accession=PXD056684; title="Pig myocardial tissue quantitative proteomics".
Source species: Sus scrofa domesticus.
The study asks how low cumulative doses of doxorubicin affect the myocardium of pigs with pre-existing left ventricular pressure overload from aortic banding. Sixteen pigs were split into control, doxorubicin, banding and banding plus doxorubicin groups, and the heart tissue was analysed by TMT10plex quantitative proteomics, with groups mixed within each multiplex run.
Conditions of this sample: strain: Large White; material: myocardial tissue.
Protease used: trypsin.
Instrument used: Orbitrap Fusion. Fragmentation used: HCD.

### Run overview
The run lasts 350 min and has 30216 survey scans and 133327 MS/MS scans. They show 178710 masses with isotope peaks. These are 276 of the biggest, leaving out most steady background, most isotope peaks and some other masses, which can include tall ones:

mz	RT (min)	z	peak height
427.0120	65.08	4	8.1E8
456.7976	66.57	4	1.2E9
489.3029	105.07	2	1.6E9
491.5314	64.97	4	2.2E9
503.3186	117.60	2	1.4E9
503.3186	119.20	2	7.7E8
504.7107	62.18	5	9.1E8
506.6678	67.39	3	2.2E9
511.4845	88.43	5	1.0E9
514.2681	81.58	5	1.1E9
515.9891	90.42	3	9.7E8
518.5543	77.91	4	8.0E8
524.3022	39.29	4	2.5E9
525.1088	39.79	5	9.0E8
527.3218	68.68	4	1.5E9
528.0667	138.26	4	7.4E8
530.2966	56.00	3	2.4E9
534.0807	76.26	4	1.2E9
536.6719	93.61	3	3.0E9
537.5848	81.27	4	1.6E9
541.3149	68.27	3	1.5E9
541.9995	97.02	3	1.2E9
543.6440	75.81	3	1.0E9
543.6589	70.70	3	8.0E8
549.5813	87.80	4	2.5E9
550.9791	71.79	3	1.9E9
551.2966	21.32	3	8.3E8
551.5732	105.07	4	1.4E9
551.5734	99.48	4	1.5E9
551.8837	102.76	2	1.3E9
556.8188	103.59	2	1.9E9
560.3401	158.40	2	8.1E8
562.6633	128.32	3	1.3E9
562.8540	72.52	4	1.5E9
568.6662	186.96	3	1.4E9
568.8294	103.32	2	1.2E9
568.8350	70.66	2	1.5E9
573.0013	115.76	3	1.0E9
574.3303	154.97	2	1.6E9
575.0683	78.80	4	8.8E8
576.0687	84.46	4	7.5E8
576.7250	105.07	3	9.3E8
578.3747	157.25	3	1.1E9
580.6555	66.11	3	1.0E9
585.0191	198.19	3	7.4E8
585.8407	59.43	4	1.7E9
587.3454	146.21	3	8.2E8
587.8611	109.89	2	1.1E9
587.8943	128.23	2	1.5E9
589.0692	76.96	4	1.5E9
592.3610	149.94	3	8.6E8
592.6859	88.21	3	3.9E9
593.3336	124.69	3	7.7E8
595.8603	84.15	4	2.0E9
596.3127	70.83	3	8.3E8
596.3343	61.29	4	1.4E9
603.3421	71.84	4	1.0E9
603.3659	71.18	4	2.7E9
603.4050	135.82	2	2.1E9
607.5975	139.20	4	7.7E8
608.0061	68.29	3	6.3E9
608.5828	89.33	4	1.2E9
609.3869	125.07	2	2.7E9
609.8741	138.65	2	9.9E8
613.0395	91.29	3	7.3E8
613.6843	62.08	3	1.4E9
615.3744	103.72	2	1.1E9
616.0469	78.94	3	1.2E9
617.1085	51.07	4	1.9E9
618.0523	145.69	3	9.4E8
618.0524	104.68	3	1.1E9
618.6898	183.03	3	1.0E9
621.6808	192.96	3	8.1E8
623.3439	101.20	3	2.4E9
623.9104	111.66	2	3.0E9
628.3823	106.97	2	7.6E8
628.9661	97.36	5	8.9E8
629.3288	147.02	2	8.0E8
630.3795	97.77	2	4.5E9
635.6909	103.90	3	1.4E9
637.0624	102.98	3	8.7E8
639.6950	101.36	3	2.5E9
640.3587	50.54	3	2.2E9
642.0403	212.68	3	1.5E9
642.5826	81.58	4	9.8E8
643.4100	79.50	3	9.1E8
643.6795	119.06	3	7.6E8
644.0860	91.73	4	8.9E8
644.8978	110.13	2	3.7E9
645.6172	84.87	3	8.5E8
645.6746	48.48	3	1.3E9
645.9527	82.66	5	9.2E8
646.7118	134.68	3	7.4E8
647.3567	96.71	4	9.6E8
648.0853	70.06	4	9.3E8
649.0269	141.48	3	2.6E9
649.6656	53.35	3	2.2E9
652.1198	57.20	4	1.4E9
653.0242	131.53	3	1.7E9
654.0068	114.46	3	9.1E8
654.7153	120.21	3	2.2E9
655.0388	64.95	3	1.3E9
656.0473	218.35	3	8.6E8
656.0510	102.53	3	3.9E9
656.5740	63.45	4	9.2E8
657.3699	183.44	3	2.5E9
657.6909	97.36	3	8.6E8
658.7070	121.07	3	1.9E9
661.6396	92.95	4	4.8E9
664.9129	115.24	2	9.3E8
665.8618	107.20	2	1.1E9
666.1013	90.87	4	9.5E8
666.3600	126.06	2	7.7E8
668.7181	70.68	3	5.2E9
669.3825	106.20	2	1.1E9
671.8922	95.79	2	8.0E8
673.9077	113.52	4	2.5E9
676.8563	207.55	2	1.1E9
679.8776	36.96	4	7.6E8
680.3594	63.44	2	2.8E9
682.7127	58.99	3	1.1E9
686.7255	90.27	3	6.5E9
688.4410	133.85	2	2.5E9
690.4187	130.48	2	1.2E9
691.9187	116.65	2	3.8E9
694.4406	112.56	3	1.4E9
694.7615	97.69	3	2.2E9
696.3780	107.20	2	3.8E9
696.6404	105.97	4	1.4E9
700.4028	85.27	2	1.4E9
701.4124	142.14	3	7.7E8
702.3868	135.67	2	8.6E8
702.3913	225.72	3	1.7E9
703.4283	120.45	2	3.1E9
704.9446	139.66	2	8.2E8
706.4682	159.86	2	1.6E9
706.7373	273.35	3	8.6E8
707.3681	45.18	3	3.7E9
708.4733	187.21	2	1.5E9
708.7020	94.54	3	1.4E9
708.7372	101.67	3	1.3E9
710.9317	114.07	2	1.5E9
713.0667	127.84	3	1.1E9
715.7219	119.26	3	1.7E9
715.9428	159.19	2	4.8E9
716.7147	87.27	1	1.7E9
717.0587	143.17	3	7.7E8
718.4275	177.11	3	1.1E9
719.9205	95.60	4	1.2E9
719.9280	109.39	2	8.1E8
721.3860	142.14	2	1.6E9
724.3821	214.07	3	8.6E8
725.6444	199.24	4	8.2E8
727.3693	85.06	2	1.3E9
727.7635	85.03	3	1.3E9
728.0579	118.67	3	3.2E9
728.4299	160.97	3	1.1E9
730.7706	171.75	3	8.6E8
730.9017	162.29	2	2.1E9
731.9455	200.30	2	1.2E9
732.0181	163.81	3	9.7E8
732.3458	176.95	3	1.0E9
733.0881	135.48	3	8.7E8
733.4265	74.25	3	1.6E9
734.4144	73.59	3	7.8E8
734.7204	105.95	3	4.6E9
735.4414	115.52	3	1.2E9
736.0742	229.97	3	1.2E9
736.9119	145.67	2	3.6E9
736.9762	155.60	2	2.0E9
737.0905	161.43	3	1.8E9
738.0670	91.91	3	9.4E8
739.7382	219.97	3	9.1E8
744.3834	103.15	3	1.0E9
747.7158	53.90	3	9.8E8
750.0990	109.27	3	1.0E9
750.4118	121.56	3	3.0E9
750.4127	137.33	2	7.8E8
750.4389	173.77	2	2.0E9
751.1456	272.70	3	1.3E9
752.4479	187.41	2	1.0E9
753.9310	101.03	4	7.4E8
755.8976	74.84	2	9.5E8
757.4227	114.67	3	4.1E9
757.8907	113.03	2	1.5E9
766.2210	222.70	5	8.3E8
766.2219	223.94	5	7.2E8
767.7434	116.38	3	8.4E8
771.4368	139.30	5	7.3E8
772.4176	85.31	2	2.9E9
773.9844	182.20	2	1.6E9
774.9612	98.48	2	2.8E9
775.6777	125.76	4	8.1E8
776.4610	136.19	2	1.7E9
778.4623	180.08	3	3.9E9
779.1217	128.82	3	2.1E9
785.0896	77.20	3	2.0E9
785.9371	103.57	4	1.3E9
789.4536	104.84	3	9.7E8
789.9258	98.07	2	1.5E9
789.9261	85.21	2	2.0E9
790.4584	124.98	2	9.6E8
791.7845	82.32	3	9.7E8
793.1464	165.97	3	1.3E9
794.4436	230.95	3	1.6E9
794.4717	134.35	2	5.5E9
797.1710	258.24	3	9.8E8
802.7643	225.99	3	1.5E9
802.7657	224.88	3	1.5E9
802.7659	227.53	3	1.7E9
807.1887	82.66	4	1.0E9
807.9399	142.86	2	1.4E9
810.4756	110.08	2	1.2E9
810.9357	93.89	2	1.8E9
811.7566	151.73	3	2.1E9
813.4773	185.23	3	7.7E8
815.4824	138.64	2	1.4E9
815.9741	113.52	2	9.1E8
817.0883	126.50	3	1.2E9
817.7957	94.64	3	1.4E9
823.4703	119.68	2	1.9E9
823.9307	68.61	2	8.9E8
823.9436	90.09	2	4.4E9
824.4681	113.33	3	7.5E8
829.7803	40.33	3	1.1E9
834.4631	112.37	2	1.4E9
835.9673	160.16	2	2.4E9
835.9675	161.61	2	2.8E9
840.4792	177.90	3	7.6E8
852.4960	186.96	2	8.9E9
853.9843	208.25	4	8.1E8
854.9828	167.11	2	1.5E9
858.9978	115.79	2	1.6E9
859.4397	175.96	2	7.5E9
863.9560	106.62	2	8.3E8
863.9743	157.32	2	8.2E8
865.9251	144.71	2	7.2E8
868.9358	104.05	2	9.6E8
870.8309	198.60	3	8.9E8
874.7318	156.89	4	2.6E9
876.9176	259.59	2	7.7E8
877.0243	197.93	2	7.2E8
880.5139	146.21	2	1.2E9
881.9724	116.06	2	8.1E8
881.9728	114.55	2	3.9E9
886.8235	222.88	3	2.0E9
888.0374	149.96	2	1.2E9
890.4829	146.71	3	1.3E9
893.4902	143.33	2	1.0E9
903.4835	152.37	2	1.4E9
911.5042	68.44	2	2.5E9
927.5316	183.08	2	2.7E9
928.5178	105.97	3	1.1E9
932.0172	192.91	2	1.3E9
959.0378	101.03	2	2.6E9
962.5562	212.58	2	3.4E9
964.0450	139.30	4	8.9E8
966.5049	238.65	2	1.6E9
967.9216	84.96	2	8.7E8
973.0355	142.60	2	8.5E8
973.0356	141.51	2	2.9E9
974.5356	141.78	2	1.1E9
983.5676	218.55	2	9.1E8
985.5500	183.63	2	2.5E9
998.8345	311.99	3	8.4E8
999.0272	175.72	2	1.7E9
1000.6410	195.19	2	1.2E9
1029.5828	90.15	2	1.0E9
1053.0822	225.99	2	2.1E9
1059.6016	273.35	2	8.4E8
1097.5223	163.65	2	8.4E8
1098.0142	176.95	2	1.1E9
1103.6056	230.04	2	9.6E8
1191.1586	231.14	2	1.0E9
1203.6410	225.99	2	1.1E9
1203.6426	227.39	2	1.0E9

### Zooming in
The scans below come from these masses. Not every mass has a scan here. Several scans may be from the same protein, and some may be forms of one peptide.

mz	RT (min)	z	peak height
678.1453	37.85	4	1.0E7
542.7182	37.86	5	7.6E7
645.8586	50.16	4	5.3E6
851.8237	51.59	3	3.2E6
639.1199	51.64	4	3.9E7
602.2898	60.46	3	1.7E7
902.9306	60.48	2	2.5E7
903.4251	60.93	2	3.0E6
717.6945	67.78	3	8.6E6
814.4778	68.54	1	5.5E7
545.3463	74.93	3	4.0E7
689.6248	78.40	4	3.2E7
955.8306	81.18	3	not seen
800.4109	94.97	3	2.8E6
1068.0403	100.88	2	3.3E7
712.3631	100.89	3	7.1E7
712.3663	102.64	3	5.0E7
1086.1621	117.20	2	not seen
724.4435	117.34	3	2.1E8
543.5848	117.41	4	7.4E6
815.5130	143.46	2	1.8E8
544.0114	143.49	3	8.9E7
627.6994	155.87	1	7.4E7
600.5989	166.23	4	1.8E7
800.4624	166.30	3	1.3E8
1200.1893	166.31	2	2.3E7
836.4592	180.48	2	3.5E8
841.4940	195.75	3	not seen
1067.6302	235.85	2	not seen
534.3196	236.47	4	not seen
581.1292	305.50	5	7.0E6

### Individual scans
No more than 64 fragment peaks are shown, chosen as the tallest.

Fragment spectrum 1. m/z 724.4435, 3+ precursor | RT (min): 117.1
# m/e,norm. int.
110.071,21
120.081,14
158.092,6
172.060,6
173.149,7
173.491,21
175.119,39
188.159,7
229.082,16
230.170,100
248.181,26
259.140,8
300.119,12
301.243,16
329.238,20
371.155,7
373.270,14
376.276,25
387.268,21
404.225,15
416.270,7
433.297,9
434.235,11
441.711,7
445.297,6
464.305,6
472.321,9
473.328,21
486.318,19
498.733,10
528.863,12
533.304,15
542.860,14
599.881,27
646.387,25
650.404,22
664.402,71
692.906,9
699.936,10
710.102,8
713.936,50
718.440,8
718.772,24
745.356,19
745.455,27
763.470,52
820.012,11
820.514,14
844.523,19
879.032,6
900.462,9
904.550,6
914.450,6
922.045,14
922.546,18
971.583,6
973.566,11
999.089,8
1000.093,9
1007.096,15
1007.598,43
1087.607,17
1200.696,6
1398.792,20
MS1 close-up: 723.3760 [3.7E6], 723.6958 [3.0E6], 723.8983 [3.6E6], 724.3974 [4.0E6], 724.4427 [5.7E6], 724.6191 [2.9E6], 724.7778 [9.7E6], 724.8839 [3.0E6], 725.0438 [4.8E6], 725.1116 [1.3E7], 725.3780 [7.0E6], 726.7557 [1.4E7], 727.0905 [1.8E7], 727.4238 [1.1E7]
Shortlist:
#1 [+229.1629]-VSK[+229.1629]PTLNEVVIVSATR (firm, 99%)
Annotated peaks:
* 175.119 = y1 +R
* 434.235 = y4 +SAT
* 533.304 = y5 +V
* 646.387 = y6 +I
* 745.455 = y7 +V
* 844.523 = y8 +V
* 973.566 = y9 +E
* 1087.607 = y10 +N
* 1200.696 = y11 +L
* 1398.792 = y13 +PT
* 922.045 = y15++ +SK[+229.1629]
* 329.238 = b1 +[+229.1629]-V
* 416.270 = b2 +S
* 387.268 = b3++ +K[+229.1629]
* 486.318 = b5++ +PT
* 542.860 = b6++ +L
* 599.881 = b7++ +N
* 664.402 = b8++ +E
* 713.936 = b9++ +V
* 763.470 = b10++ +V
* 820.012 = b11++ +I
* 158.092 = y1-NH3
* 259.140 = y2-NH3
* 904.550 = b13-NH3++
* 301.243 = a1
* 718.440 = prec-H2O+++
* 718.772 = prec-NH3+++
* 445.297 = internal-SK[+229.1629]
* 230.170 = whole tag
* 820.514 = b11++ 13C
* 922.546 = y15++ 13C

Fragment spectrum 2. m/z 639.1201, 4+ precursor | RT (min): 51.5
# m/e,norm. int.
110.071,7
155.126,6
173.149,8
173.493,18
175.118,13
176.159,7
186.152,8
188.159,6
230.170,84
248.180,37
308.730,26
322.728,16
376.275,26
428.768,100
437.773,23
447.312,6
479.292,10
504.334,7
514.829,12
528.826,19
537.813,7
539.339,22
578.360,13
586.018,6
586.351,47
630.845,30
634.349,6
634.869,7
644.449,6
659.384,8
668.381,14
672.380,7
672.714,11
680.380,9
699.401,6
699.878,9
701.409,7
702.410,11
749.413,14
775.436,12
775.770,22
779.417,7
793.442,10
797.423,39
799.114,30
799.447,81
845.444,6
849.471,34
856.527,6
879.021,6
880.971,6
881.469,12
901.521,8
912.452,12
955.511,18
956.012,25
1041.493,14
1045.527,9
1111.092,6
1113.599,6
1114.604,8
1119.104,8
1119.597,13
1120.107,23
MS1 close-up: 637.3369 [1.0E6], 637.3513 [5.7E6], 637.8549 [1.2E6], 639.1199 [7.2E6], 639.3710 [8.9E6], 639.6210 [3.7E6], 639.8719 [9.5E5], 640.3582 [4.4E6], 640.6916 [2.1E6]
Shortlist:
#1 [+229.1629]-GK[+229.1629]PDTVVK[+229.1629]EDEEYK[+229.1629] (firm, 99%)
Annotated peaks:
* 376.275 = y1 +K[+229.1629]
* 539.339 = y2 +Y
* 668.381 = y3 +E
* 797.423 = y4 +E
* 912.452 = y5 +D
* 1041.493 = y6 +E
* 699.878 = y7++ +K[+229.1629]
* 749.413 = y8++ +V
* 849.471 = y10++ +TV
* 955.511 = y12++ +PD
* 644.449 = b2 +[+229.1629]-GK[+229.1629]
* 322.728 = b2++
* 856.527 = b4 +PD
* 428.768 = b4++
* 479.292 = b5++ +T
* 528.826 = b6++ +V
* 578.360 = b7++ +V
* 879.021 = b10++ +K[+229.1629]ED
* 586.351 = b10+++
* 672.380 = b12+++ +EE
* 779.417 = y4-H2O
* 634.869 = prec-NH3++++
* 230.170 = whole tag
* 672.714 = b12+++ 13C
* 956.012 = y12++ 13C

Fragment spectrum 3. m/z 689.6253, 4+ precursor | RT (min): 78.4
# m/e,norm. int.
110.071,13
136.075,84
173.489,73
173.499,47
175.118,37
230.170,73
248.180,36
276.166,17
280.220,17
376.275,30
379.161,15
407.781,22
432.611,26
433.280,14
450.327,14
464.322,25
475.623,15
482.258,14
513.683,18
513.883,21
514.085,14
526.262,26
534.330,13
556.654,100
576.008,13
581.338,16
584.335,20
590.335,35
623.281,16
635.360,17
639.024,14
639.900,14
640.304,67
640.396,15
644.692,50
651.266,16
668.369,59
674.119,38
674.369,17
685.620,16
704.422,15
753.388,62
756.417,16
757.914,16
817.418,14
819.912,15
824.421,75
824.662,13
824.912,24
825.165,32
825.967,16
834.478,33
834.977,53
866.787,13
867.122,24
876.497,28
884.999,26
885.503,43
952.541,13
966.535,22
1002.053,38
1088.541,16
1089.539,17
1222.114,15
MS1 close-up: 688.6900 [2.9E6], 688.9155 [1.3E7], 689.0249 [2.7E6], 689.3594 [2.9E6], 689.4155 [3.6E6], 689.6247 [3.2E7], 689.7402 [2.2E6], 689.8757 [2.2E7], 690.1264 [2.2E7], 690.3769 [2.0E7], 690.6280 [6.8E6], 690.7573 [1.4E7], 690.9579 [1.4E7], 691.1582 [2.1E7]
Shortlist:
#1 [+229.1629]-K[+229.1629]LNIPRDEQDTYAINSYTR (firm, 99%)
Annotated peaks:
* 175.118 = y1 +R
* 276.166 = y2 +T
* 526.262 = y4 +SY
* 640.304 = y5 +N
* 753.388 = y6 +I
* 824.421 = y7 +A
* 1088.541 = y9 +TY
* 407.781 = b3++ +[+229.1629]-K[+229.1629]LN
* 464.322 = b4++ +I
* 432.611 = b7+++ +PRD
* 475.623 = b8+++ +E
* 834.478 = b10++ +QD
* 556.654 = b10+++
* 884.999 = b11++ +T
* 590.335 = b11+++
* 966.535 = b12++ +Y
* 644.692 = b12+++
* 1002.053 = b13++ +A
* 668.369 = b13+++
* 623.281 = y5-NH3
* 639.900 = b7-NH3++
* 704.422 = b8-NH3++
* 825.967 = b10-NH3++
* 136.075 = Imm-Y
* 230.170 = whole tag
* 640.396 = b7-NH3++ 13C
* 834.977 = b10++ 13C
* 885.503 = b11++ 13C
* 1089.539 = y9 13C

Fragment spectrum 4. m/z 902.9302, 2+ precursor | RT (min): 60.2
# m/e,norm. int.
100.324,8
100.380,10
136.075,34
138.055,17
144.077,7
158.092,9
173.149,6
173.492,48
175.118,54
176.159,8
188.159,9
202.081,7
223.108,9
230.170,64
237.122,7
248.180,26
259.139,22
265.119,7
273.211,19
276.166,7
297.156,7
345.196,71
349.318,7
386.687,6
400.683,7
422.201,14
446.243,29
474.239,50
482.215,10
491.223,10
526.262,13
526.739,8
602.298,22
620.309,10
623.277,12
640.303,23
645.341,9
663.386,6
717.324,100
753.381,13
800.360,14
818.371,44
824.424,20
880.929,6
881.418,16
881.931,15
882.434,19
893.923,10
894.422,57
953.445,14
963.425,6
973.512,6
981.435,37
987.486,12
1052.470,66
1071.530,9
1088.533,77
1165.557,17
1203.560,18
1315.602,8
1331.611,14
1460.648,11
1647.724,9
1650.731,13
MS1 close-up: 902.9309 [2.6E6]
Against scan 3, this peptide measures about 950.63 Da lighter. Shared peaks include that scan's y1, y2, y4, y5, y6, y7 and y9.
Shortlist:
#1 [+229.1629]-DEQDTYAINSYTR (firm, 99%)
Annotated peaks:
* 175.118 = y1 +R
* 276.166 = y2 +T
* 526.262 = y4 +SY
* 640.303 = y5 +N
* 753.381 = y6 +I
* 824.424 = y7 +A
* 987.486 = y8 +Y
* 1088.533 = y9 +T
* 1203.560 = y10 +D
* 1331.611 = y11 +Q
* 1460.648 = y12 +E
* 345.196 = b1 +[+229.1629]-D
* 474.239 = b2 +E
* 602.298 = b3 +Q
* 717.324 = b4 +D
* 818.371 = b5 +T
* 981.435 = b6 +Y
* 1052.470 = b7 +A
* 1165.557 = b8 +I
* 158.092 = y1-NH3
* 259.139 = y2-NH3
* 422.201 = y3-NH3
* 623.277 = y5-NH3
* 800.360 = b5-H2O
* 963.425 = b6-H2O
* 446.243 = a2
* 953.445 = a6
* 893.923 = prec-H2O++
* 894.422 = prec-NH3++
* 202.081 = internal-NS
* 237.122 = internal-TY-CO
* 265.119 = internal-TY
* 136.075 = Imm-Y
* 230.170 = whole tag

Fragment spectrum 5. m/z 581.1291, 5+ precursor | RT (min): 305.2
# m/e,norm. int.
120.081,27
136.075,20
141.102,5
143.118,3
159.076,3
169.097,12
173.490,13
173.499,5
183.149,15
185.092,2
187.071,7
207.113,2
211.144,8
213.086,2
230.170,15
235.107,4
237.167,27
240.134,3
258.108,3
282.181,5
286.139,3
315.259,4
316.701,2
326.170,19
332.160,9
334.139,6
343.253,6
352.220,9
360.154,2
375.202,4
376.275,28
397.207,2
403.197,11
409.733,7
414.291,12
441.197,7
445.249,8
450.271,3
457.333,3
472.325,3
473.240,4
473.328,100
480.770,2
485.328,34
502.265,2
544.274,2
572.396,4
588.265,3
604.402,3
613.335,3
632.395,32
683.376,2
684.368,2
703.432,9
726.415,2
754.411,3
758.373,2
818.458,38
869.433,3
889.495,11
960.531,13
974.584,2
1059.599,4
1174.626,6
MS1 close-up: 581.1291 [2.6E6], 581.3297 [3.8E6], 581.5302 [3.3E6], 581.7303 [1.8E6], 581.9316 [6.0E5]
Shortlist:
#1 [+229.1629]-IAAFADAAVDPIDFPIAPAYAVPK[+229.1629] (firm, 99%)
Annotated peaks:
* 376.275 = y1 +K[+229.1629]
* 473.328 = y2 +P
* 237.167 = y2++
* 572.396 = y3 +V
* 974.584 = y7
* 343.253 = b1 +[+229.1629]-I
* 414.291 = b2 +A
* 485.328 = b3 +A
* 632.395 = b4 +F
* 703.432 = b5 +A
* 818.458 = b6 +D
* 889.495 = b7 +A
* 960.531 = b8 +A
* 1059.599 = b9 +V
* 1174.626 = b10 +D
* 315.259 = a1
* 457.333 = a3
* 604.402 = a4
* 141.102 = internal-AP-CO
* 159.076 = internal-AD-CO
* 169.097 = internal-AP
* 183.149 = internal-PI-CO
* 185.092 = internal-DP-CO
* 187.071 = internal-AD
* 207.113 = internal-AY-CO
* 211.144 = internal-PI
* 213.086 = internal-DP
* 235.107 = internal-AY
* 240.134 = internal-APA
* 258.108 = internal-ADA
* 282.181 = internal-PIA
* 286.139 = internal-AVD
* 326.170 = internal-DPI
* 332.160 = internal-PAY
* 334.139 = internal-FAD
* 360.154 = internal-DFP
* 403.197 = internal-APAY
* 441.197 = internal-DPID
* 450.271 = internal-PIAPA
* 473.240 = internal-PIDF
* 502.265 = internal-PAYAV
* 613.335 = internal-PIAPAY
* 683.376 = internal-PIDFPI
* 120.081 = Imm-F
* 136.075 = Imm-Y
* 230.170 = whole tag

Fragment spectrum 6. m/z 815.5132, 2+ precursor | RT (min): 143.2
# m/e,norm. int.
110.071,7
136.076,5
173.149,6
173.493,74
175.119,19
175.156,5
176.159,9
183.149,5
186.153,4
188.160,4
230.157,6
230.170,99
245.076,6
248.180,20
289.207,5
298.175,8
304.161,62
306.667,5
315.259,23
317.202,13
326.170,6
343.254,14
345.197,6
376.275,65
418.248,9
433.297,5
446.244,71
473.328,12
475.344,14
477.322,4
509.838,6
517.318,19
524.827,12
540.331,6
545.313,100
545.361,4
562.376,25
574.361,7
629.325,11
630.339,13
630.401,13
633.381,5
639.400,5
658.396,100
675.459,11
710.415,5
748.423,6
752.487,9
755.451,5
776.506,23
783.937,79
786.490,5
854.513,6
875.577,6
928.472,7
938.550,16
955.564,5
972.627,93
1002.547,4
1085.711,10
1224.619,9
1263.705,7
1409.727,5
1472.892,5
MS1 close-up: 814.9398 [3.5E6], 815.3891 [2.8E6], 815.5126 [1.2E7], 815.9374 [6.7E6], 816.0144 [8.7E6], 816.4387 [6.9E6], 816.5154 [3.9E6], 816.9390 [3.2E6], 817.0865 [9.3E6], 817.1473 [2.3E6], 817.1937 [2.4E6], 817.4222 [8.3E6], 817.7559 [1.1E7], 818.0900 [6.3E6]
Shortlist:
#1 [+229.1629]-SEVIPVTISVK[+229.1629] (firm, 99%)
Annotated peaks:
* 376.275 = y1 +K[+229.1629]
* 475.344 = y2 +V
* 562.376 = y3 +S
* 675.459 = y4 +I
* 776.506 = y5 +T
* 875.577 = y6 +V
* 972.627 = y7 +P
* 1085.711 = y8 +I
* 317.202 = b1 +[+229.1629]-S
* 446.244 = b2 +E
* 545.313 = b3 +V
* 658.396 = b4 +I
* 755.451 = b5 +P
* 854.513 = b6 +V
* 955.564 = b7 +T
* 289.207 = a1
* 418.248 = a2
* 517.318 = a3
* 630.401 = a4
* 298.175 = internal-PVT
* 230.170 = whole tag

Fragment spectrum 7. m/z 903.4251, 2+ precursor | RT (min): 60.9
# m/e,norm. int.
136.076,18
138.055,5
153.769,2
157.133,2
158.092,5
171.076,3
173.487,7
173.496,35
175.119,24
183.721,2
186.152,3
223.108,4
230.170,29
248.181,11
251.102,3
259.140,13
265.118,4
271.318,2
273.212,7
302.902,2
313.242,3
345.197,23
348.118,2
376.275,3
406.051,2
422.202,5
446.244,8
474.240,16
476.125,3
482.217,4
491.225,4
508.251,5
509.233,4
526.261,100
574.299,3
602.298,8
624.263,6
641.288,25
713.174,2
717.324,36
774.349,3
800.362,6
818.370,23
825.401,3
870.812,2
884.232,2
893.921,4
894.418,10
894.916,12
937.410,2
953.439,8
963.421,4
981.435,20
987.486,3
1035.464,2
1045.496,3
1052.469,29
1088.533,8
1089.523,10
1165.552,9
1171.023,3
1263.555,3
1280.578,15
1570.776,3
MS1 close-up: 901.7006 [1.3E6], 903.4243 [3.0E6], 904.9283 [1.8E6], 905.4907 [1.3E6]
Against scan 4, the neutral mass is about 0.99 Da heavier. Shared peaks include that scan's b3, b4, b5, b6, b7, b8, y1 and y4. Moved by the same mass: scan 4's y5 to 641.288, y7 to 825.401, y9 to 1089.523.
Shortlist:
#1 [+229.1629]-DEQDTYAIN[+0.9840]SYTR (firm, 99%)
Annotated peaks:
* 175.119 = y1 +R
* 526.261 = y4 +SYT
* 641.288 = y5 +N[+0.9840]
* 825.401 = y7 +AI
* 1089.523 = y9 +TY
* 345.197 = b1 +[+229.1629]-D
* 474.240 = b2 +E
* 602.298 = b3 +Q
* 717.324 = b4 +D
* 818.370 = b5 +T
* 981.435 = b6 +Y
* 1052.469 = b7 +A
* 1165.552 = b8 +I
* 1280.578 = b9 +N[+0.9840]
* 158.092 = y1-NH3
* 259.140 = y2-NH3
* 422.202 = y3-NH3
* 508.251 = y4-H2O
* 509.233 = y4-NH3
* 624.263 = y5-NH3
* 800.362 = b5-H2O
* 963.421 = b6-H2O
* 1263.555 = b9-NH3
* 446.244 = a2
* 574.299 = a3
* 953.439 = a6
* 894.418 = prec-H2O++
* 894.916 = prec-NH3++
* 223.108 = internal-SY-CO
* 251.102 = internal-SY
* 265.118 = internal-TY
* 136.076 = Imm-Y
* 230.170 = whole tag

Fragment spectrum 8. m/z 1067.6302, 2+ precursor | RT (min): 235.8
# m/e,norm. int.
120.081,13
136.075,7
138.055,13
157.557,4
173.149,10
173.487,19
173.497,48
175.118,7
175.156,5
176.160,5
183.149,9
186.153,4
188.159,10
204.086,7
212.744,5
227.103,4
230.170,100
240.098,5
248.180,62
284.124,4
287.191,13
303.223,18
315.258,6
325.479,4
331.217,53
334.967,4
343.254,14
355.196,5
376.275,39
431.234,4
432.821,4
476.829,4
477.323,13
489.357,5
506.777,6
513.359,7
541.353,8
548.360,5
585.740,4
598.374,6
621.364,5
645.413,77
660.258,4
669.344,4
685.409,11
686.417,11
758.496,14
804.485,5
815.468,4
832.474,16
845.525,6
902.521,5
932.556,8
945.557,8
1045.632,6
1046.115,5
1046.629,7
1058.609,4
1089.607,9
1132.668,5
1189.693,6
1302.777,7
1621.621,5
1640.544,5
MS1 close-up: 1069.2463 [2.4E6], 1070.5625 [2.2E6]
Shortlist:
#1 [+229.1629]-TPIGSFLGSLSSLPATK[+229.1629] (firm, 99%)
Annotated peaks:
* 376.275 = y1 +K[+229.1629]
* 477.323 = y2 +T
* 548.360 = y3 +A
* 645.413 = y4 +P
* 758.496 = y5 +L
* 845.525 = y6 +S
* 932.556 = y7 +S
* 1045.632 = y8 +L
* 1132.668 = y9 +S
* 1189.693 = y10 +G
* 1302.777 = y11 +L
* 902.521 = y16++
* 331.217 = b1 +[+229.1629]-T
* 541.353 = b3 +PI
* 598.374 = b4 +G
* 685.409 = b5 +S
* 832.474 = b6 +F
* 945.557 = b7 +L
* 1089.607 = b9 +GS
* 303.223 = a1
* 513.359 = a3
* 1058.609 = prec-H2O++
* 355.196 = internal-PIGS
* 120.081 = Imm-F
* 230.170 = whole tag
* 1046.629 = y8 13C

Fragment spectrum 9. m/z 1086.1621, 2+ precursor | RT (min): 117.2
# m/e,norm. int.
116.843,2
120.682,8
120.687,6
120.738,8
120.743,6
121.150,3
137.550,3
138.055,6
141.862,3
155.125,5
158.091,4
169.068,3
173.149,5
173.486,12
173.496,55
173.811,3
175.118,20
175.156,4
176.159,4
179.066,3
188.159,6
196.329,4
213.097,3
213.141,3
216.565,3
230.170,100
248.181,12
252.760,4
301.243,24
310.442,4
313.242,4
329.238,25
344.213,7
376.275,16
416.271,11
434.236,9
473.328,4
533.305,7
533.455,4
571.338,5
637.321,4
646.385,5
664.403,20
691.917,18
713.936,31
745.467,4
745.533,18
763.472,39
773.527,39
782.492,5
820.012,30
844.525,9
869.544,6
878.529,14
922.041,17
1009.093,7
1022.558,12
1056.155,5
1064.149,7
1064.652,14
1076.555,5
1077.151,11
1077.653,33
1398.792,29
Same neutral mass as scan 1, at another charge and at about the same time. The peaks in common include that scan's b11++, y1, y4, y5, y6, y8, y13 and y15++.
Shortlist:
#1 [+229.1629]-VSK[+229.1629]PTLNEVVIVSATR (firm, 99%)
Annotated peaks:
* 175.118 = y1 +R
* 434.236 = y4 +SAT
* 533.305 = y5 +V
* 646.385 = y6 +I
* 844.525 = y8 +VV
* 1398.792 = y13
* 878.529 = y14++ +K[+229.1629]
* 922.041 = y15++ +S
* 329.238 = b1 +[+229.1629]-V
* 416.271 = b2 +S
* 773.527 = b3 +K[+229.1629]
* 664.403 = b8++
* 713.936 = b9++ +V
* 763.472 = b10++ +V
* 820.012 = b11++ +I
* 869.544 = b12++ +V
* 158.091 = y1-NH3
* 301.243 = a1
* 745.533 = a3
* 1077.151 = prec-H2O++
* 1077.653 = prec-NH3++
* 230.170 = whole tag

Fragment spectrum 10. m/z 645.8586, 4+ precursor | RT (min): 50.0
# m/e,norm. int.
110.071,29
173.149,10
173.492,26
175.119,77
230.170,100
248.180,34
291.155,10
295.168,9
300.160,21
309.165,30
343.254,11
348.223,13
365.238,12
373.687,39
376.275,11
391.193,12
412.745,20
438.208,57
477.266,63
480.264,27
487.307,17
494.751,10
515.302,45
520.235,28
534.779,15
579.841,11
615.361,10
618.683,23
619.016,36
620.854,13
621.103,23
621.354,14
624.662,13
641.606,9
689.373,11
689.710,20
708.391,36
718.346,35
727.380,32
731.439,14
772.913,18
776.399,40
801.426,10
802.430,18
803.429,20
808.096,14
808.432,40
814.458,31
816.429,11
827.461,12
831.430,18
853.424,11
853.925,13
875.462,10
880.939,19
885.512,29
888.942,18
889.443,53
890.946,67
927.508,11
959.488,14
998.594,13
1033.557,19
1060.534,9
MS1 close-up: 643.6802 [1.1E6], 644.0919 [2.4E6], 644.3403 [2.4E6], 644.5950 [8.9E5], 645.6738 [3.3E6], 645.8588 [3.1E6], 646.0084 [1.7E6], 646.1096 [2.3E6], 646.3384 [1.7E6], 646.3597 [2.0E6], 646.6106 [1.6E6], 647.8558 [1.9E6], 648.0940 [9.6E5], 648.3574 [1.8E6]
Shortlist:
#1 [+229.1629]-GK[+100.0160]PDTVVK[+229.1629]EDEEYK[+229.1629]R (good, 90%)
Annotated peaks:
* 175.119 = y1 +R
* 348.223 = y3++ +YK[+229.1629]
* 412.745 = y4++ +E
* 477.266 = y5++ +E
* 534.779 = y6++ +D
* 827.461 = y9++ +VK[+229.1629]E
* 618.683 = y11+++ +TV
* 1033.557 = y13++ +PD
* 689.373 = y13+++
* 515.302 = b2 +[+229.1629]-GK[+100.0160]
* 727.380 = b4 +PD
* 487.307 = a2
* 641.606 = prec-NH3++++
* 230.170 = whole tag
* 619.016 = y11+++ 13C
* 689.710 = y13+++ 13C

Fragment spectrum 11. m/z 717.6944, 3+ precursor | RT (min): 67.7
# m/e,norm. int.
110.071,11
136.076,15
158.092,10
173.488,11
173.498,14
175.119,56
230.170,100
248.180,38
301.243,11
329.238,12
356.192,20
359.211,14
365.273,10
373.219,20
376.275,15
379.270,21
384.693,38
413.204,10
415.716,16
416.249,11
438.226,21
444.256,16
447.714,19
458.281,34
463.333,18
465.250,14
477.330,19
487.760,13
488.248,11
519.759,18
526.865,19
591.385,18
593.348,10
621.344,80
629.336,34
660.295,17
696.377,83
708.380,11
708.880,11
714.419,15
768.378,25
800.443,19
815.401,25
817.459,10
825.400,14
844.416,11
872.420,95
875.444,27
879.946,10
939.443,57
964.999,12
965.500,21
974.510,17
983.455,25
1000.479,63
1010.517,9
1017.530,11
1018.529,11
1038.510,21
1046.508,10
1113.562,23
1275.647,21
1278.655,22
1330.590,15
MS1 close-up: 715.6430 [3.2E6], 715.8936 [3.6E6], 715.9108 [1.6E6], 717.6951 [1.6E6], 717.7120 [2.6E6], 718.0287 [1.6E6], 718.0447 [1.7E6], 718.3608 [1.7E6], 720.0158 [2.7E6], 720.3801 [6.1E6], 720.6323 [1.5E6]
Shortlist:
#1 [+229.1629]-EVYM[+15.9949]GNVLQGGEGQAPTR (firm, 99%)
Annotated peaks:
* 175.119 = y1 +R
* 373.219 = y3 +PT
* 444.256 = y4 +A
* 629.336 = y6 +GQ
* 815.401 = y8 +GE
* 872.420 = y9 +G
* 1000.479 = y10 +Q
* 1113.562 = y11 +L
* 359.211 = b1 +[+229.1629]-E
* 458.281 = b2 +V
* 621.344 = b3 +Y
* 768.378 = b4 +M[+15.9949]
* 825.400 = b5 +G
* 939.443 = b6 +N
* 1038.510 = b7 +V
* 158.092 = y1-NH3
* 356.192 = y3-NH3
* 983.455 = y10-NH3
* 875.444 = b6-CH4SO
* 974.510 = b7-CH4SO
* 593.348 = a3
* 1010.517 = a7
* 136.076 = Imm-Y
* 230.170 = whole tag

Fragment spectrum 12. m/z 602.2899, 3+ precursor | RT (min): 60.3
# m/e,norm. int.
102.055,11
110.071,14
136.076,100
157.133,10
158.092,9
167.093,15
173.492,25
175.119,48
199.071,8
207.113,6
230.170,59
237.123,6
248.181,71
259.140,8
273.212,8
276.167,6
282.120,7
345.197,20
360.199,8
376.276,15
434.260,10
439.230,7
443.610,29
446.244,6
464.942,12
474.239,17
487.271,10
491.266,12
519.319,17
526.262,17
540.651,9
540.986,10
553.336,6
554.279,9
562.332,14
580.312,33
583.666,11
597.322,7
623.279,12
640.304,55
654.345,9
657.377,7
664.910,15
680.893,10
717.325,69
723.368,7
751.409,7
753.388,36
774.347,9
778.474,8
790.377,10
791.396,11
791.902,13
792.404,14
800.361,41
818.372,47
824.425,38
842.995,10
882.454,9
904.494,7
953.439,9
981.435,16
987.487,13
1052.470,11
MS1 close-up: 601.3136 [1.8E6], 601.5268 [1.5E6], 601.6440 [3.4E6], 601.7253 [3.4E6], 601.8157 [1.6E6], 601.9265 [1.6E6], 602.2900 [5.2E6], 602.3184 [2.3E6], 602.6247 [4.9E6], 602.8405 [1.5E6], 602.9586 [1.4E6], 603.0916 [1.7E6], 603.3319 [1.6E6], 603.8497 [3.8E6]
The same neutral mass as scan 4, at another charge and at about the same time. The peaks in common include that scan's b7, y1, y2, y4, y5, y6, y7 and y8.
Shortlist:
#1 [+229.1629]-DEQDTYAINSYTR (firm, 99%)
Annotated peaks:
* 175.119 = y1 +R
* 276.167 = y2 +T
* 439.230 = y3 +Y
* 526.262 = y4 +S
* 640.304 = y5 +N
* 753.388 = y6 +I
* 824.425 = y7 +A
* 987.487 = y8 +Y
* 345.197 = b1 +[+229.1629]-D
* 474.239 = b2 +E
* 717.325 = b4 +QD
* 818.372 = b5 +T
* 981.435 = b6 +Y
* 1052.470 = b7 +A
* 158.092 = y1-NH3
* 259.140 = y2-NH3
* 623.279 = y5-NH3
* 800.361 = b5-H2O
* 446.244 = a2
* 790.377 = a5
* 953.439 = a6
* 102.055 = Imm-E
* 136.076 = Imm-Y
* 230.170 = whole tag

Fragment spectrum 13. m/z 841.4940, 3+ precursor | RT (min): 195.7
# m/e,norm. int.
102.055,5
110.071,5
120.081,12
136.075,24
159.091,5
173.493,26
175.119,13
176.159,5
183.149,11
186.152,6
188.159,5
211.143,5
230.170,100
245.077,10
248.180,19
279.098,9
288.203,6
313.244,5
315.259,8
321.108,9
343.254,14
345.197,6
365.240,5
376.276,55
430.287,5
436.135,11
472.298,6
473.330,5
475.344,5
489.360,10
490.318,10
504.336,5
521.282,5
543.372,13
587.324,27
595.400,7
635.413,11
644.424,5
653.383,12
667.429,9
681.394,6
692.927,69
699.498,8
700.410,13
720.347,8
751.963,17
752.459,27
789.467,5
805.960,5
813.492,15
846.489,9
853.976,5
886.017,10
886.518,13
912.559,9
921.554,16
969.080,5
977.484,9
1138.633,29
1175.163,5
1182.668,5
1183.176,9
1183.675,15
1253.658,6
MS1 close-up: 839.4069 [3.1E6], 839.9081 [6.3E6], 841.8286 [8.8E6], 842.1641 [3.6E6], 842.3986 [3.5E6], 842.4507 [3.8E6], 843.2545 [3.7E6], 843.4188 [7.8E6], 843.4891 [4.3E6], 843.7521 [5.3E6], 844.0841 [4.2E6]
Shortlist:
#1 [+229.1629]-LEDLIVK[+229.1629]DGLTDVYNK[+229.1629] (firm, 99%)
Annotated peaks:
* 376.276 = y1 +K[+229.1629]
* 490.318 = y2 +N
* 653.383 = y3 +Y
* 1138.633 = y8
* 1253.658 = y9 +D
* 805.960 = y10++ +K[+229.1629]
* 343.254 = b1 +[+229.1629]-L
* 472.298 = b2 +E
* 587.324 = b3 +D
* 700.410 = b4 +L
* 813.492 = b5 +I
* 912.559 = b6 +V
* 635.413 = b7++ +K[+229.1629]
* 692.927 = b8++ +D
* 886.017 = b12++
* 846.489 = y11-H2O++
* 315.259 = a1
* 245.077 = internal-ED
* 102.055 = Imm-E
* 136.075 = Imm-Y
* 230.170 = whole tag
* 886.518 = b12++ 13C

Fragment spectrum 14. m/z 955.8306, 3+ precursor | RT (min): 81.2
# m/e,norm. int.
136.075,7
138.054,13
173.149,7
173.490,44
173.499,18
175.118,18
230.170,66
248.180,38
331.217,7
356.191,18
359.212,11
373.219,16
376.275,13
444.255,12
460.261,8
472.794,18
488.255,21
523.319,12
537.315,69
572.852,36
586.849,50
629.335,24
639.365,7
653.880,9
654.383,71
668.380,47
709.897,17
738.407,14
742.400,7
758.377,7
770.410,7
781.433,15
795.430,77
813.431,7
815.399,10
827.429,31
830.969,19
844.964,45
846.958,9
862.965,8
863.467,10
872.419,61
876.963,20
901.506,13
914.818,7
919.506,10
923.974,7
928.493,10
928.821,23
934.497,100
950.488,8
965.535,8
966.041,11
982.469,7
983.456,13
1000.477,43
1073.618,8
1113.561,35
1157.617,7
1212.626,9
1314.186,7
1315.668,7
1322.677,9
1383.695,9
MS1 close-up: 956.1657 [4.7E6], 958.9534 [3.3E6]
Against scan 11, this peptide measures about 714.41 Da heavier. The peaks in common include that scan's y1, y3, y4, y6, y8, y9, y10 and y11.
Shortlist:
#1 [+229.1629]-EEVK[+229.1629]EVYM[+15.9949]GNVLQGGEGQAPTR (firm, 99%)
Annotated peaks:
* 175.118 = y1 +R
* 373.219 = y3 +PT
* 444.255 = y4 +A
* 629.335 = y6 +GQ
* 758.377 = y7 +E
* 815.399 = y8 +G
* 872.419 = y9 +G
* 1000.477 = y10 +Q
* 1113.561 = y11 +L
* 1212.626 = y12 +V
* 1383.695 = y14 +GN
* 359.212 = b1 +[+229.1629]-E
* 488.255 = b2 +E
* 472.794 = b4++ +VK[+229.1629]
* 1073.618 = b5 +E
* 537.315 = b5++
* 586.849 = b6++ +V
* 668.380 = b7++ +Y
* 770.410 = b9++ +M[+15.9949]G
* 827.429 = b10++ +N
* 876.963 = b11++ +V
* 356.191 = y3-NH3
* 982.469 = y10-H2O
* 983.456 = y10-NH3
* 331.217 = a1
* 460.261 = a2
* 934.497 = prec-CH4SO+++
* 136.075 = Imm-Y
* 230.170 = whole tag

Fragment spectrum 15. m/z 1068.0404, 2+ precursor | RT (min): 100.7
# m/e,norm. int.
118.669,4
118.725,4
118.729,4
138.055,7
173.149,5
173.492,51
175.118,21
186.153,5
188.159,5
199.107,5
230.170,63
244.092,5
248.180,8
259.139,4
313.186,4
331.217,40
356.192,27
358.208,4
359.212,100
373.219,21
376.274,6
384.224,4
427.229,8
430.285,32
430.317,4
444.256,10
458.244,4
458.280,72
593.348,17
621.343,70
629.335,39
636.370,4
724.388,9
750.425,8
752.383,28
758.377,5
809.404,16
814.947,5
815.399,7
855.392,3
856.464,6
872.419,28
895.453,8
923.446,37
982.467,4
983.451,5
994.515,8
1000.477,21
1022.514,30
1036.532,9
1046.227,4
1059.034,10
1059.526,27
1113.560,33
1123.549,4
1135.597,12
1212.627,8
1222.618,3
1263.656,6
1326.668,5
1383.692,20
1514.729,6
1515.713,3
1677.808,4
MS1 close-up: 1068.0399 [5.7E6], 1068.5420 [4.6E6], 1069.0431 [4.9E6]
Relative to scan 11, the neutral mass is about 16.00 Da lighter. The peaks in common include scan 11's y1, y3, y4, y6, y8, y9, y10 and y11. Shifted by that mass: scan 11's b4 to 752.383, b5 to 809.404, b6 to 923.446, b7 to 1022.514.
Shortlist:
#1 [+229.1629]-EVYMGNVLQGGEGQAPTR (firm, 99%)
Annotated peaks:
* 175.118 = y1 +R
* 373.219 = y3 +PT
* 444.256 = y4 +A
* 629.335 = y6 +GQ
* 758.377 = y7 +E
* 815.399 = y8 +G
* 872.419 = y9 +G
* 1000.477 = y10 +Q
* 1113.560 = y11 +L
* 1212.627 = y12 +V
* 1326.668 = y13 +N
* 1383.692 = y14 +G
* 1514.729 = y15 +M
* 1677.808 = y16 +Y
* 359.212 = b1 +[+229.1629]-E
* 458.280 = b2 +V
* 621.343 = b3 +Y
* 752.383 = b4 +M
* 809.404 = b5 +G
* 923.446 = b6 +N
* 1022.514 = b7 +V
* 1135.597 = b8 +L
* 1263.656 = b9 +Q
* 259.139 = y2-NH3
* 356.192 = y3-NH3
* 427.229 = y4-NH3
* 855.392 = y9-NH3
* 982.467 = y10-H2O
* 983.451 = y10-NH3
* 331.217 = a1
* 430.285 = a2
* 593.348 = a3
* 724.388 = a4
* 895.453 = a6
* 994.515 = a7
* 1059.034 = prec-H2O++
* 1059.526 = prec-NH3++
* 199.107 = internal-PT
* 244.092 = internal-GGE
* 384.224 = internal-GNVL
* 230.170 = whole tag

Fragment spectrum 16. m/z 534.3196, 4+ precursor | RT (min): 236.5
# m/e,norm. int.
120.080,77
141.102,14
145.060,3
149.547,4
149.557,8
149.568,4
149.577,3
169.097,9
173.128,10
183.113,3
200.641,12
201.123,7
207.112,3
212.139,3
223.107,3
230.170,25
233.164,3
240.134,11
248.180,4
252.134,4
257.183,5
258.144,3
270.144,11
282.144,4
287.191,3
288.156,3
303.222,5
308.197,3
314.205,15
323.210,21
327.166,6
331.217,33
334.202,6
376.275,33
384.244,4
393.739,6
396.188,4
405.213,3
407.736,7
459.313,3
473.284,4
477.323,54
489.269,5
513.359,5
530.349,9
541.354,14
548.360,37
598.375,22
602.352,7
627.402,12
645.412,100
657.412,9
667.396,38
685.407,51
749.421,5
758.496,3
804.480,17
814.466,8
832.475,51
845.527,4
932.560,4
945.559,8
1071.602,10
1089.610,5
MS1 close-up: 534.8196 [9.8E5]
The same neutral mass as scan 8, at another charge. Recurring here: scan 8's b9, y1, y2, y3, y4, y5, y6 and y7.
Shortlist:
#1 [+229.1629]-TPIGSFLGSLSSLPATK[+229.1629] (firm, 99%)
Annotated peaks:
* 376.275 = y1 +K[+229.1629]
* 477.323 = y2 +T
* 548.360 = y3 +A
* 645.412 = y4 +P
* 323.210 = y4++
* 758.496 = y5 +L
* 845.527 = y6 +S
* 932.560 = y7 +S
* 331.217 = b1 +[+229.1629]-T
* 541.354 = b3 +PI
* 598.375 = b4 +G
* 685.407 = b5 +S
* 832.475 = b6 +F
* 945.559 = b7 +L
* 1089.610 = b9 +GS
* 459.313 = y2-H2O
* 530.349 = y3-H2O
* 627.402 = y4-H2O
* 314.205 = y4-H2O++
* 667.396 = b5-H2O
* 814.466 = b6-H2O
* 1071.602 = b9-H2O
* 303.222 = a1
* 513.359 = a3
* 657.412 = a5
* 804.480 = a6
* 141.102 = internal-PA-CO
* 145.060 = internal-GS
* 169.097 = internal-PA
* 173.128 = internal-SL-CO
* 183.113 = internal-SL-H2O
* 201.123 = internal-SL
* 240.134 = internal-IGS-H2O
* 252.134 = internal-PAT-H2O
* 258.144 = internal-IGS
* 270.144 = internal-PAT
* 288.156 = internal-SLS
* 405.213 = internal-IGSF
* 120.080 = Imm-F
* 230.170 = whole tag

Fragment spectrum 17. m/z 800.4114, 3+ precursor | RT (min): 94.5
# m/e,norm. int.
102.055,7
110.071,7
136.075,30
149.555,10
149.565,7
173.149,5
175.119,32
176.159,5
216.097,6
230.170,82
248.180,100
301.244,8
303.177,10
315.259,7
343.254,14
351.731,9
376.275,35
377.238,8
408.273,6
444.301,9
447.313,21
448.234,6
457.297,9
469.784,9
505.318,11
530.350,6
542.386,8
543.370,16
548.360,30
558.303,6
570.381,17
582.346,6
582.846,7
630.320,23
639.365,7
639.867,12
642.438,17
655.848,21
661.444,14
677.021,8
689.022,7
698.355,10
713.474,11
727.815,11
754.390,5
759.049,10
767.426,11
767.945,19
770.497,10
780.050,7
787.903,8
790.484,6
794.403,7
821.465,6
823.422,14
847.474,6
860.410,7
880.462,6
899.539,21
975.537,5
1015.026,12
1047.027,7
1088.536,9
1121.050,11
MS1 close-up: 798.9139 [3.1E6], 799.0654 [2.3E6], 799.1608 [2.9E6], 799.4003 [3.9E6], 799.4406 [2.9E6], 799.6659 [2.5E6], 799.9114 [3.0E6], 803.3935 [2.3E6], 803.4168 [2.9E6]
Shortlist:
#1 [+229.1629]-LNIPRDEQDTYAINSYTR picked at isotope +1 (good, 85%)
Annotated peaks:
* 175.119 = y1 +R
* 1088.536 = y9
* 343.254 = b1 +[+229.1629]-L
* 457.297 = b2 +N
* 570.381 = b3 +I
* 469.784 = b6++ +PRD
* 655.848 = b9++ +EQD
* 787.903 = b11++ +TY
* 823.422 = b12++ +A
* 315.259 = a1
* 542.386 = a3
* 794.403 = prec-NH3+++
* 102.055 = Imm-E
* 136.075 = Imm-Y
* 230.170 = whole tag

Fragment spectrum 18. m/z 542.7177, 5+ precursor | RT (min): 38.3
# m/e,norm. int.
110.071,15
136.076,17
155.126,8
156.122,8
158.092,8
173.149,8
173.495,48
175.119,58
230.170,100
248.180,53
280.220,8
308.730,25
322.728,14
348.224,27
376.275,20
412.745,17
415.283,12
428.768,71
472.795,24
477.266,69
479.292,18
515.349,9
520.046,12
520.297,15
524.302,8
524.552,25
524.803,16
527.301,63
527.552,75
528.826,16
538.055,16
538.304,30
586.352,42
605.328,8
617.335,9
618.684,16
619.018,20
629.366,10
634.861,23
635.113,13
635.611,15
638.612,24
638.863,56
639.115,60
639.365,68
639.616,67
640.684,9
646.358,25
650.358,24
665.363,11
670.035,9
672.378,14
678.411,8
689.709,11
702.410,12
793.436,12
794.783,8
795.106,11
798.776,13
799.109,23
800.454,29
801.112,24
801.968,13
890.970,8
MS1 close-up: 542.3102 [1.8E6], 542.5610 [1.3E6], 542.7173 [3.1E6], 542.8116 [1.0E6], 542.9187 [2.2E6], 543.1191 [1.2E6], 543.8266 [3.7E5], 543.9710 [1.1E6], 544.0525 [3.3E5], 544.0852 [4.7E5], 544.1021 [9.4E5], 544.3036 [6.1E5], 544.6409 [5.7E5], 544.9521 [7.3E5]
Against scan 10, this peptide measures about 129.15 Da heavier. Shared peaks include scan 10's y1, y3++, y4++, y5++ and y11+++.
Shortlist:
#1 [+229.1629]-GK[+229.1629]PDTVVK[+229.1629]EDEEYK[+229.1629]R (firm, 99%)
Annotated peaks:
* 175.119 = y1 +R
* 348.224 = y3++ +YK[+229.1629]
* 412.745 = y4++ +E
* 477.266 = y5++ +E
* 618.684 = y11+++
* 322.728 = b2++ +[+229.1629]-GK[+229.1629]
* 428.768 = b4++ +PD
* 479.292 = b5++ +T
* 528.826 = b6++ +V
* 586.352 = b10+++
* 629.366 = b11+++ +E
* 672.378 = b12+++ +E
* 158.092 = y1-NH3
* 515.349 = y2-NH3
* 678.411 = y3-NH3
* 136.076 = Imm-Y
* 230.170 = whole tag
* 619.018 = y11+++ 13C

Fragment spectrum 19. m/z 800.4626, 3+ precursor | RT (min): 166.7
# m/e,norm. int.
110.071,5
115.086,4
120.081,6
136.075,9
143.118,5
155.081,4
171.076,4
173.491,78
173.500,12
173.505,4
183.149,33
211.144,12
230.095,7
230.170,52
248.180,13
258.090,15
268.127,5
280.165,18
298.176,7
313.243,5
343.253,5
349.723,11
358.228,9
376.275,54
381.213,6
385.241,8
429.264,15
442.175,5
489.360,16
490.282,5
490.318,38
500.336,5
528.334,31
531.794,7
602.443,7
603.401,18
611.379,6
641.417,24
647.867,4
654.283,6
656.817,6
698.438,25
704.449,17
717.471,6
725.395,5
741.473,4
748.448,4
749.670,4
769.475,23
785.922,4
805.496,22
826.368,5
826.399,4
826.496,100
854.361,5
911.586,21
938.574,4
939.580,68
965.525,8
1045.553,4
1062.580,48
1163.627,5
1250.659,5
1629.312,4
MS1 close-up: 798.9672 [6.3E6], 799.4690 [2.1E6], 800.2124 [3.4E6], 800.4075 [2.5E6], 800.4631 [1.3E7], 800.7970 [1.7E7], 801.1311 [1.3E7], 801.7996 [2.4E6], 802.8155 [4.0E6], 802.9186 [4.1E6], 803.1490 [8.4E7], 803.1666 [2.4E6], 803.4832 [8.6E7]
Shortlist:
#1 [+229.1629]-QAVLGAGLPISTPC[+57.0215]TTINK[+229.1629] (firm, 99%)
Annotated peaks:
* 376.275 = y1 +K[+229.1629]
* 490.318 = y2 +N
* 603.401 = y3 +I
* 704.449 = y4 +T
* 805.496 = y5 +T
* 965.525 = y6 +C[+57.0215]
* 1062.580 = y7 +P
* 531.794 = y7++
* 1163.627 = y8 +T
* 1250.659 = y9 +S
* 358.228 = b1 +[+229.1629]-Q
* 429.264 = b2 +A
* 528.334 = b3 +V
* 641.417 = b4 +L
* 698.438 = b5 +G
* 769.475 = b6 +A
* 826.496 = b7 +G
* 939.580 = b8 +L
* 1045.553 = y7-NH3
* 500.336 = a3
* 911.586 = a8
* 183.149 = internal-LP-CO
* 211.144 = internal-LP
* 230.095 = internal-PC[+57.0215]-CO
* 258.090 = internal-PC[+57.0215]
* 280.165 = internal-PIS-H2O
* 298.176 = internal-PIS
* 230.170 = whole tag

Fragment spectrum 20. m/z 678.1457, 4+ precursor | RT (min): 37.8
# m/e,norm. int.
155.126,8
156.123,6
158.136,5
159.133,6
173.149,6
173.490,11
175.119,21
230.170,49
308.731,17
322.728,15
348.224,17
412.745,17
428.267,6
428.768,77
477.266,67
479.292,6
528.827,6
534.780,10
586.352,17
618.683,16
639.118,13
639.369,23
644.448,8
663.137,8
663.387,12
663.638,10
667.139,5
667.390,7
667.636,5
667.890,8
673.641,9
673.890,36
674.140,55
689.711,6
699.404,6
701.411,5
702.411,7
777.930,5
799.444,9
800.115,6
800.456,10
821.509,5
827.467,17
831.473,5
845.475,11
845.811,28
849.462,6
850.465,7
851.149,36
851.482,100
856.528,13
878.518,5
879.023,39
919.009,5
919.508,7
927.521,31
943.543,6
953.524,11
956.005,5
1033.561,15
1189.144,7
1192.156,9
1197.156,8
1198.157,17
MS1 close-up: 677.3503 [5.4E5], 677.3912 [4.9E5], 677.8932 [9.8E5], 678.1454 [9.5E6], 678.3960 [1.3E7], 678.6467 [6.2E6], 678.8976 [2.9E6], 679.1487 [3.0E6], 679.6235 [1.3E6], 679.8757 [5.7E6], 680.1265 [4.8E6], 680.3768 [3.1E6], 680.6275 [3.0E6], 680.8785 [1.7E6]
Same neutral mass as scan 18, in a different charge state and at about the same time. Shared peaks include that scan's b5++, b6++, b10+++, y1, y3++, y4++, y5++ and y11+++.
Shortlist:
#1 [+229.1629]-GK[+229.1629]PDTVVK[+229.1629]EDEEYK[+229.1629]R (firm, 99%)
Annotated peaks:
* 175.119 = y1 +R
* 348.224 = y3++ +YK[+229.1629]
* 412.745 = y4++ +E
* 953.524 = y5 +E
* 477.266 = y5++
* 534.780 = y6++ +D
* 777.930 = y8++ +K[+229.1629]E
* 827.467 = y9++ +V
* 927.521 = y11++ +TV
* 618.683 = y11+++
* 1033.561 = y13++ +PD
* 644.448 = b2 +[+229.1629]-GK[+229.1629]
* 322.728 = b2++
* 856.528 = b4 +PD
* 428.768 = b4++
* 479.292 = b5++ +T
* 528.827 = b6++ +V
* 821.509 = b9++ +VK[+229.1629]E
* 879.023 = b10++ +D
* 586.352 = b10+++
* 943.543 = b11++ +E
* 919.009 = y11-NH3++
* 673.641 = prec-H2O++++
* 673.890 = prec-NH3++++
* 230.170 = whole tag
* 674.140 = prec-NH3++++ 13C
* 919.508 = y11-NH3++ 13C

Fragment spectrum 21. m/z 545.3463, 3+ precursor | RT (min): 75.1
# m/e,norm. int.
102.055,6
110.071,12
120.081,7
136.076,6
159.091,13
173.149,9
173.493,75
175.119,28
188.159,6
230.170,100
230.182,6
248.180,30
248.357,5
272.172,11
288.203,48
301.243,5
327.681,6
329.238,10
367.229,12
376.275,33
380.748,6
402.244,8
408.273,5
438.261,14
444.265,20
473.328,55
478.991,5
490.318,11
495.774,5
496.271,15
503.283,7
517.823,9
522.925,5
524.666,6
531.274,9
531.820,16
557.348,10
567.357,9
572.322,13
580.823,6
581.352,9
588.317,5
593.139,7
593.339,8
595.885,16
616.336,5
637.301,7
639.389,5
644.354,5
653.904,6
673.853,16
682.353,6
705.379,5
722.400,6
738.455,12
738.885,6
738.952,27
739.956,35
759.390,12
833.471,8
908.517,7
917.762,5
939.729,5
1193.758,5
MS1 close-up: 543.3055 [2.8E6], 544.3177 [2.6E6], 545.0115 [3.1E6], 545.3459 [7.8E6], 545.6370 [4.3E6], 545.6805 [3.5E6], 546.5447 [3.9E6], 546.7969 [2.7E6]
Shortlist:
#1 [+229.1629]-VDFNK[+229.1629]VPK[+229.1629] (firm, 99%)
Annotated peaks:
* 376.275 = y1 +K[+229.1629]
* 473.328 = y2 +P
* 595.885 = y6++
* 329.238 = b1 +[+229.1629]-V
* 444.265 = b2 +D
* 705.379 = b4 +FN
* 531.820 = b5++ +K[+229.1629]
* 581.352 = b6++ +V
* 301.243 = a1
* 120.081 = Imm-F
* 230.170 = whole tag

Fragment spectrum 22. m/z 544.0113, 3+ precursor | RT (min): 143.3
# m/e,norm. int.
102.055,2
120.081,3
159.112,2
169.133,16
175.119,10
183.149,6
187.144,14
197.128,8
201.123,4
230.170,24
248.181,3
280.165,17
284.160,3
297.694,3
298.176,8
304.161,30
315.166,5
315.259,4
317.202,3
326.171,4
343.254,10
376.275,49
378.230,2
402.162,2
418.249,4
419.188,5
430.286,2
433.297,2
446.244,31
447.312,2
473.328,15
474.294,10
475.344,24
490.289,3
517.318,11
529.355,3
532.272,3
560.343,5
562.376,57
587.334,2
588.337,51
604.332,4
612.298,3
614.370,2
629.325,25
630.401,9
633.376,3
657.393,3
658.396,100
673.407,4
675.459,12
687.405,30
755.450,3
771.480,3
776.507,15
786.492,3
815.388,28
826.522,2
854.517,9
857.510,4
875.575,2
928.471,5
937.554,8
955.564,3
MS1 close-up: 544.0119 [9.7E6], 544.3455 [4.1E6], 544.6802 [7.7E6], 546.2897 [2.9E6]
Same neutral mass as scan 6, in a different charge state and at about the same time. Recurring here: scan 6's b6, b7, y1, y2, y3, y4, y5 and y6.
Shortlist:
#1 [+229.1629]-SEVIPVTISVK[+229.1629] (firm, 99%)
Annotated peaks:
* 376.275 = y1 +K[+229.1629]
* 475.344 = y2 +V
* 562.376 = y3 +S
* 675.459 = y4 +I
* 776.507 = y5 +T
* 875.575 = y6 +V
* 317.202 = b1 +[+229.1629]-S
* 446.244 = b2 +E
* 658.396 = b4 +VI
* 755.450 = b5 +P
* 854.517 = b6 +V
* 955.564 = b7 +T
* 937.554 = b7-H2O
* 418.249 = a2
* 517.318 = a3
* 630.401 = a4
* 826.522 = a6
* 169.133 = internal-PV-CO
* 197.128 = internal-PV
* 201.123 = internal-VT
* 280.165 = internal-PVT-H2O
* 298.176 = internal-PVT
* 102.055 = Imm-E
* 230.170 = whole tag

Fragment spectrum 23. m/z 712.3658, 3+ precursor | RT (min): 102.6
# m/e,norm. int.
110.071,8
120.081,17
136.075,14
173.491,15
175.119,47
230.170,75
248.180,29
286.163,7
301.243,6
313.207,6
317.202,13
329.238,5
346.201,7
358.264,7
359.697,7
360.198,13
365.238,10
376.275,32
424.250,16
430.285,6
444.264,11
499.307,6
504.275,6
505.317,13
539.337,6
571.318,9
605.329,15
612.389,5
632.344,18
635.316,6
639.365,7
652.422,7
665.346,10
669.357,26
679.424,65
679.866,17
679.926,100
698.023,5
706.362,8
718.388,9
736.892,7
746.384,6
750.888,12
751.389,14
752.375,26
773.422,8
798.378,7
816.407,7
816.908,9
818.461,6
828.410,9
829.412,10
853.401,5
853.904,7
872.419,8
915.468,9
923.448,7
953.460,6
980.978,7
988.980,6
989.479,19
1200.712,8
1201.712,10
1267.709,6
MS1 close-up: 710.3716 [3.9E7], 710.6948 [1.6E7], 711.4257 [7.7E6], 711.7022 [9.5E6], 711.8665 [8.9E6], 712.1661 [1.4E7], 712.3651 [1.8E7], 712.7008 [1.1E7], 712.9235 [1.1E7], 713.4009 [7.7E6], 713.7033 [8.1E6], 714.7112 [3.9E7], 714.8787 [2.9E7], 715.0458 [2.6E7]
The same neutral mass as scan 15, at another charge, but 2 min later. Shared peaks include scan 15's b6, y1 and y9.
Shortlist:
#1 [+229.1629]-EVYMGNVLQGGEGQAPTR (good, 90%)
Annotated peaks:
* 175.119 = y1 +R
* 872.419 = y9
* 923.448 = b6
* 798.378 = y8-NH3
* 430.285 = a2
* 706.362 = prec-H2O+++
* 136.075 = Imm-Y
* 230.170 = whole tag

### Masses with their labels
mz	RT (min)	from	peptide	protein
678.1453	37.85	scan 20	[+229.1629]-GK[+229.1629]PDTVVK[+229.1629]EDEEYK[+229.1629]R	ACAT1
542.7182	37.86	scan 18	[+229.1629]-GK[+229.1629]PDTVVK[+229.1629]EDEEYK[+229.1629]R	ACAT1
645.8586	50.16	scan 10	[+229.1629]-GK[+100.0160]PDTVVK[+229.1629]EDEEYK[+229.1629]R	ACAT1
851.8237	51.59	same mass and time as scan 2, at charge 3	[+229.1629]-GK[+229.1629]PDTVVK[+229.1629]EDEEYK[+229.1629]	ACAT1
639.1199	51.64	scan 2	[+229.1629]-GK[+229.1629]PDTVVK[+229.1629]EDEEYK[+229.1629]	ACAT1
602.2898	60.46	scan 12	[+229.1629]-DEQDTYAINSYTR	ACAT1
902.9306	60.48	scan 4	[+229.1629]-DEQDTYAINSYTR	ACAT1
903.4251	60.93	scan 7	[+229.1629]-DEQDTYAIN[+0.9840]SYTR	ACAT1
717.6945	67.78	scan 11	[+229.1629]-EVYM[+15.9949]GNVLQGGEGQAPTR	ACAT1
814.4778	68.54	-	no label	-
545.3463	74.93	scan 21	[+229.1629]-VDFNK[+229.1629]VPK[+229.1629]	ACAT1
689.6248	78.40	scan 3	[+229.1629]-K[+229.1629]LNIPRDEQDTYAINSYTR	ACAT1
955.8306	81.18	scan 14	[+229.1629]-EEVK[+229.1629]EVYM[+15.9949]GNVLQGGEGQAPTR	ACAT1
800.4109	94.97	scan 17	[+229.1629]-LNIPRDEQDTYAINSYTR picked at isotope +1	ACAT1
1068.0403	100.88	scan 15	[+229.1629]-EVYMGNVLQGGEGQAPTR	ACAT1
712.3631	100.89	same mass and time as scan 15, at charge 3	[+229.1629]-EVYMGNVLQGGEGQAPTR	ACAT1
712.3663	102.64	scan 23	[+229.1629]-EVYMGNVLQGGEGQAPTR	ACAT1
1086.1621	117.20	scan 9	[+229.1629]-VSK[+229.1629]PTLNEVVIVSATR	ACAT1
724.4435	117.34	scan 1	[+229.1629]-VSK[+229.1629]PTLNEVVIVSATR	ACAT1
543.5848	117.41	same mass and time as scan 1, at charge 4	[+229.1629]-VSK[+229.1629]PTLNEVVIVSATR	ACAT1
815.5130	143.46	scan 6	[+229.1629]-SEVIPVTISVK[+229.1629]	ACAT1
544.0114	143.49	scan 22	[+229.1629]-SEVIPVTISVK[+229.1629]	ACAT1
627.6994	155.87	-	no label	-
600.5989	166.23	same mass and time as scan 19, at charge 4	[+229.1629]-QAVLGAGLPISTPC[+57.0215]TTINK[+229.1629]	ACAT1
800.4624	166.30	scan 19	[+229.1629]-QAVLGAGLPISTPC[+57.0215]TTINK[+229.1629]	ACAT1
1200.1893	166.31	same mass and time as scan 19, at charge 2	[+229.1629]-QAVLGAGLPISTPC[+57.0215]TTINK[+229.1629]	ACAT1
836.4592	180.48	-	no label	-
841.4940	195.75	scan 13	[+229.1629]-LEDLIVK[+229.1629]DGLTDVYNK[+229.1629]	ACAT1
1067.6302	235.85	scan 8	[+229.1629]-TPIGSFLGSLSSLPATK[+229.1629]	ACAT1
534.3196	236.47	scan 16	[+229.1629]-TPIGSFLGSLSSLPATK[+229.1629]	ACAT1
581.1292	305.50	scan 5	[+229.1629]-IAAFADAAVDPIDFPIAPAYAVPK[+229.1629]	ACAT1

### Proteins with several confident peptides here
- Scans 1, 2, 3, 4, 5, 6, 7, 8, 9, 10, 11, 12, 13, 14, 15, 16, 17, 18, 19, 20, 21, 22 and 23: 14 peptides of Acetyl-CoA acetyltransferase, mitochondrial (ACAT1, A0A4X1UUQ1). These scans cover residues 33-65, 83-123, 174-189, 202-220, 232-265 and 311-334 of its 426 residues.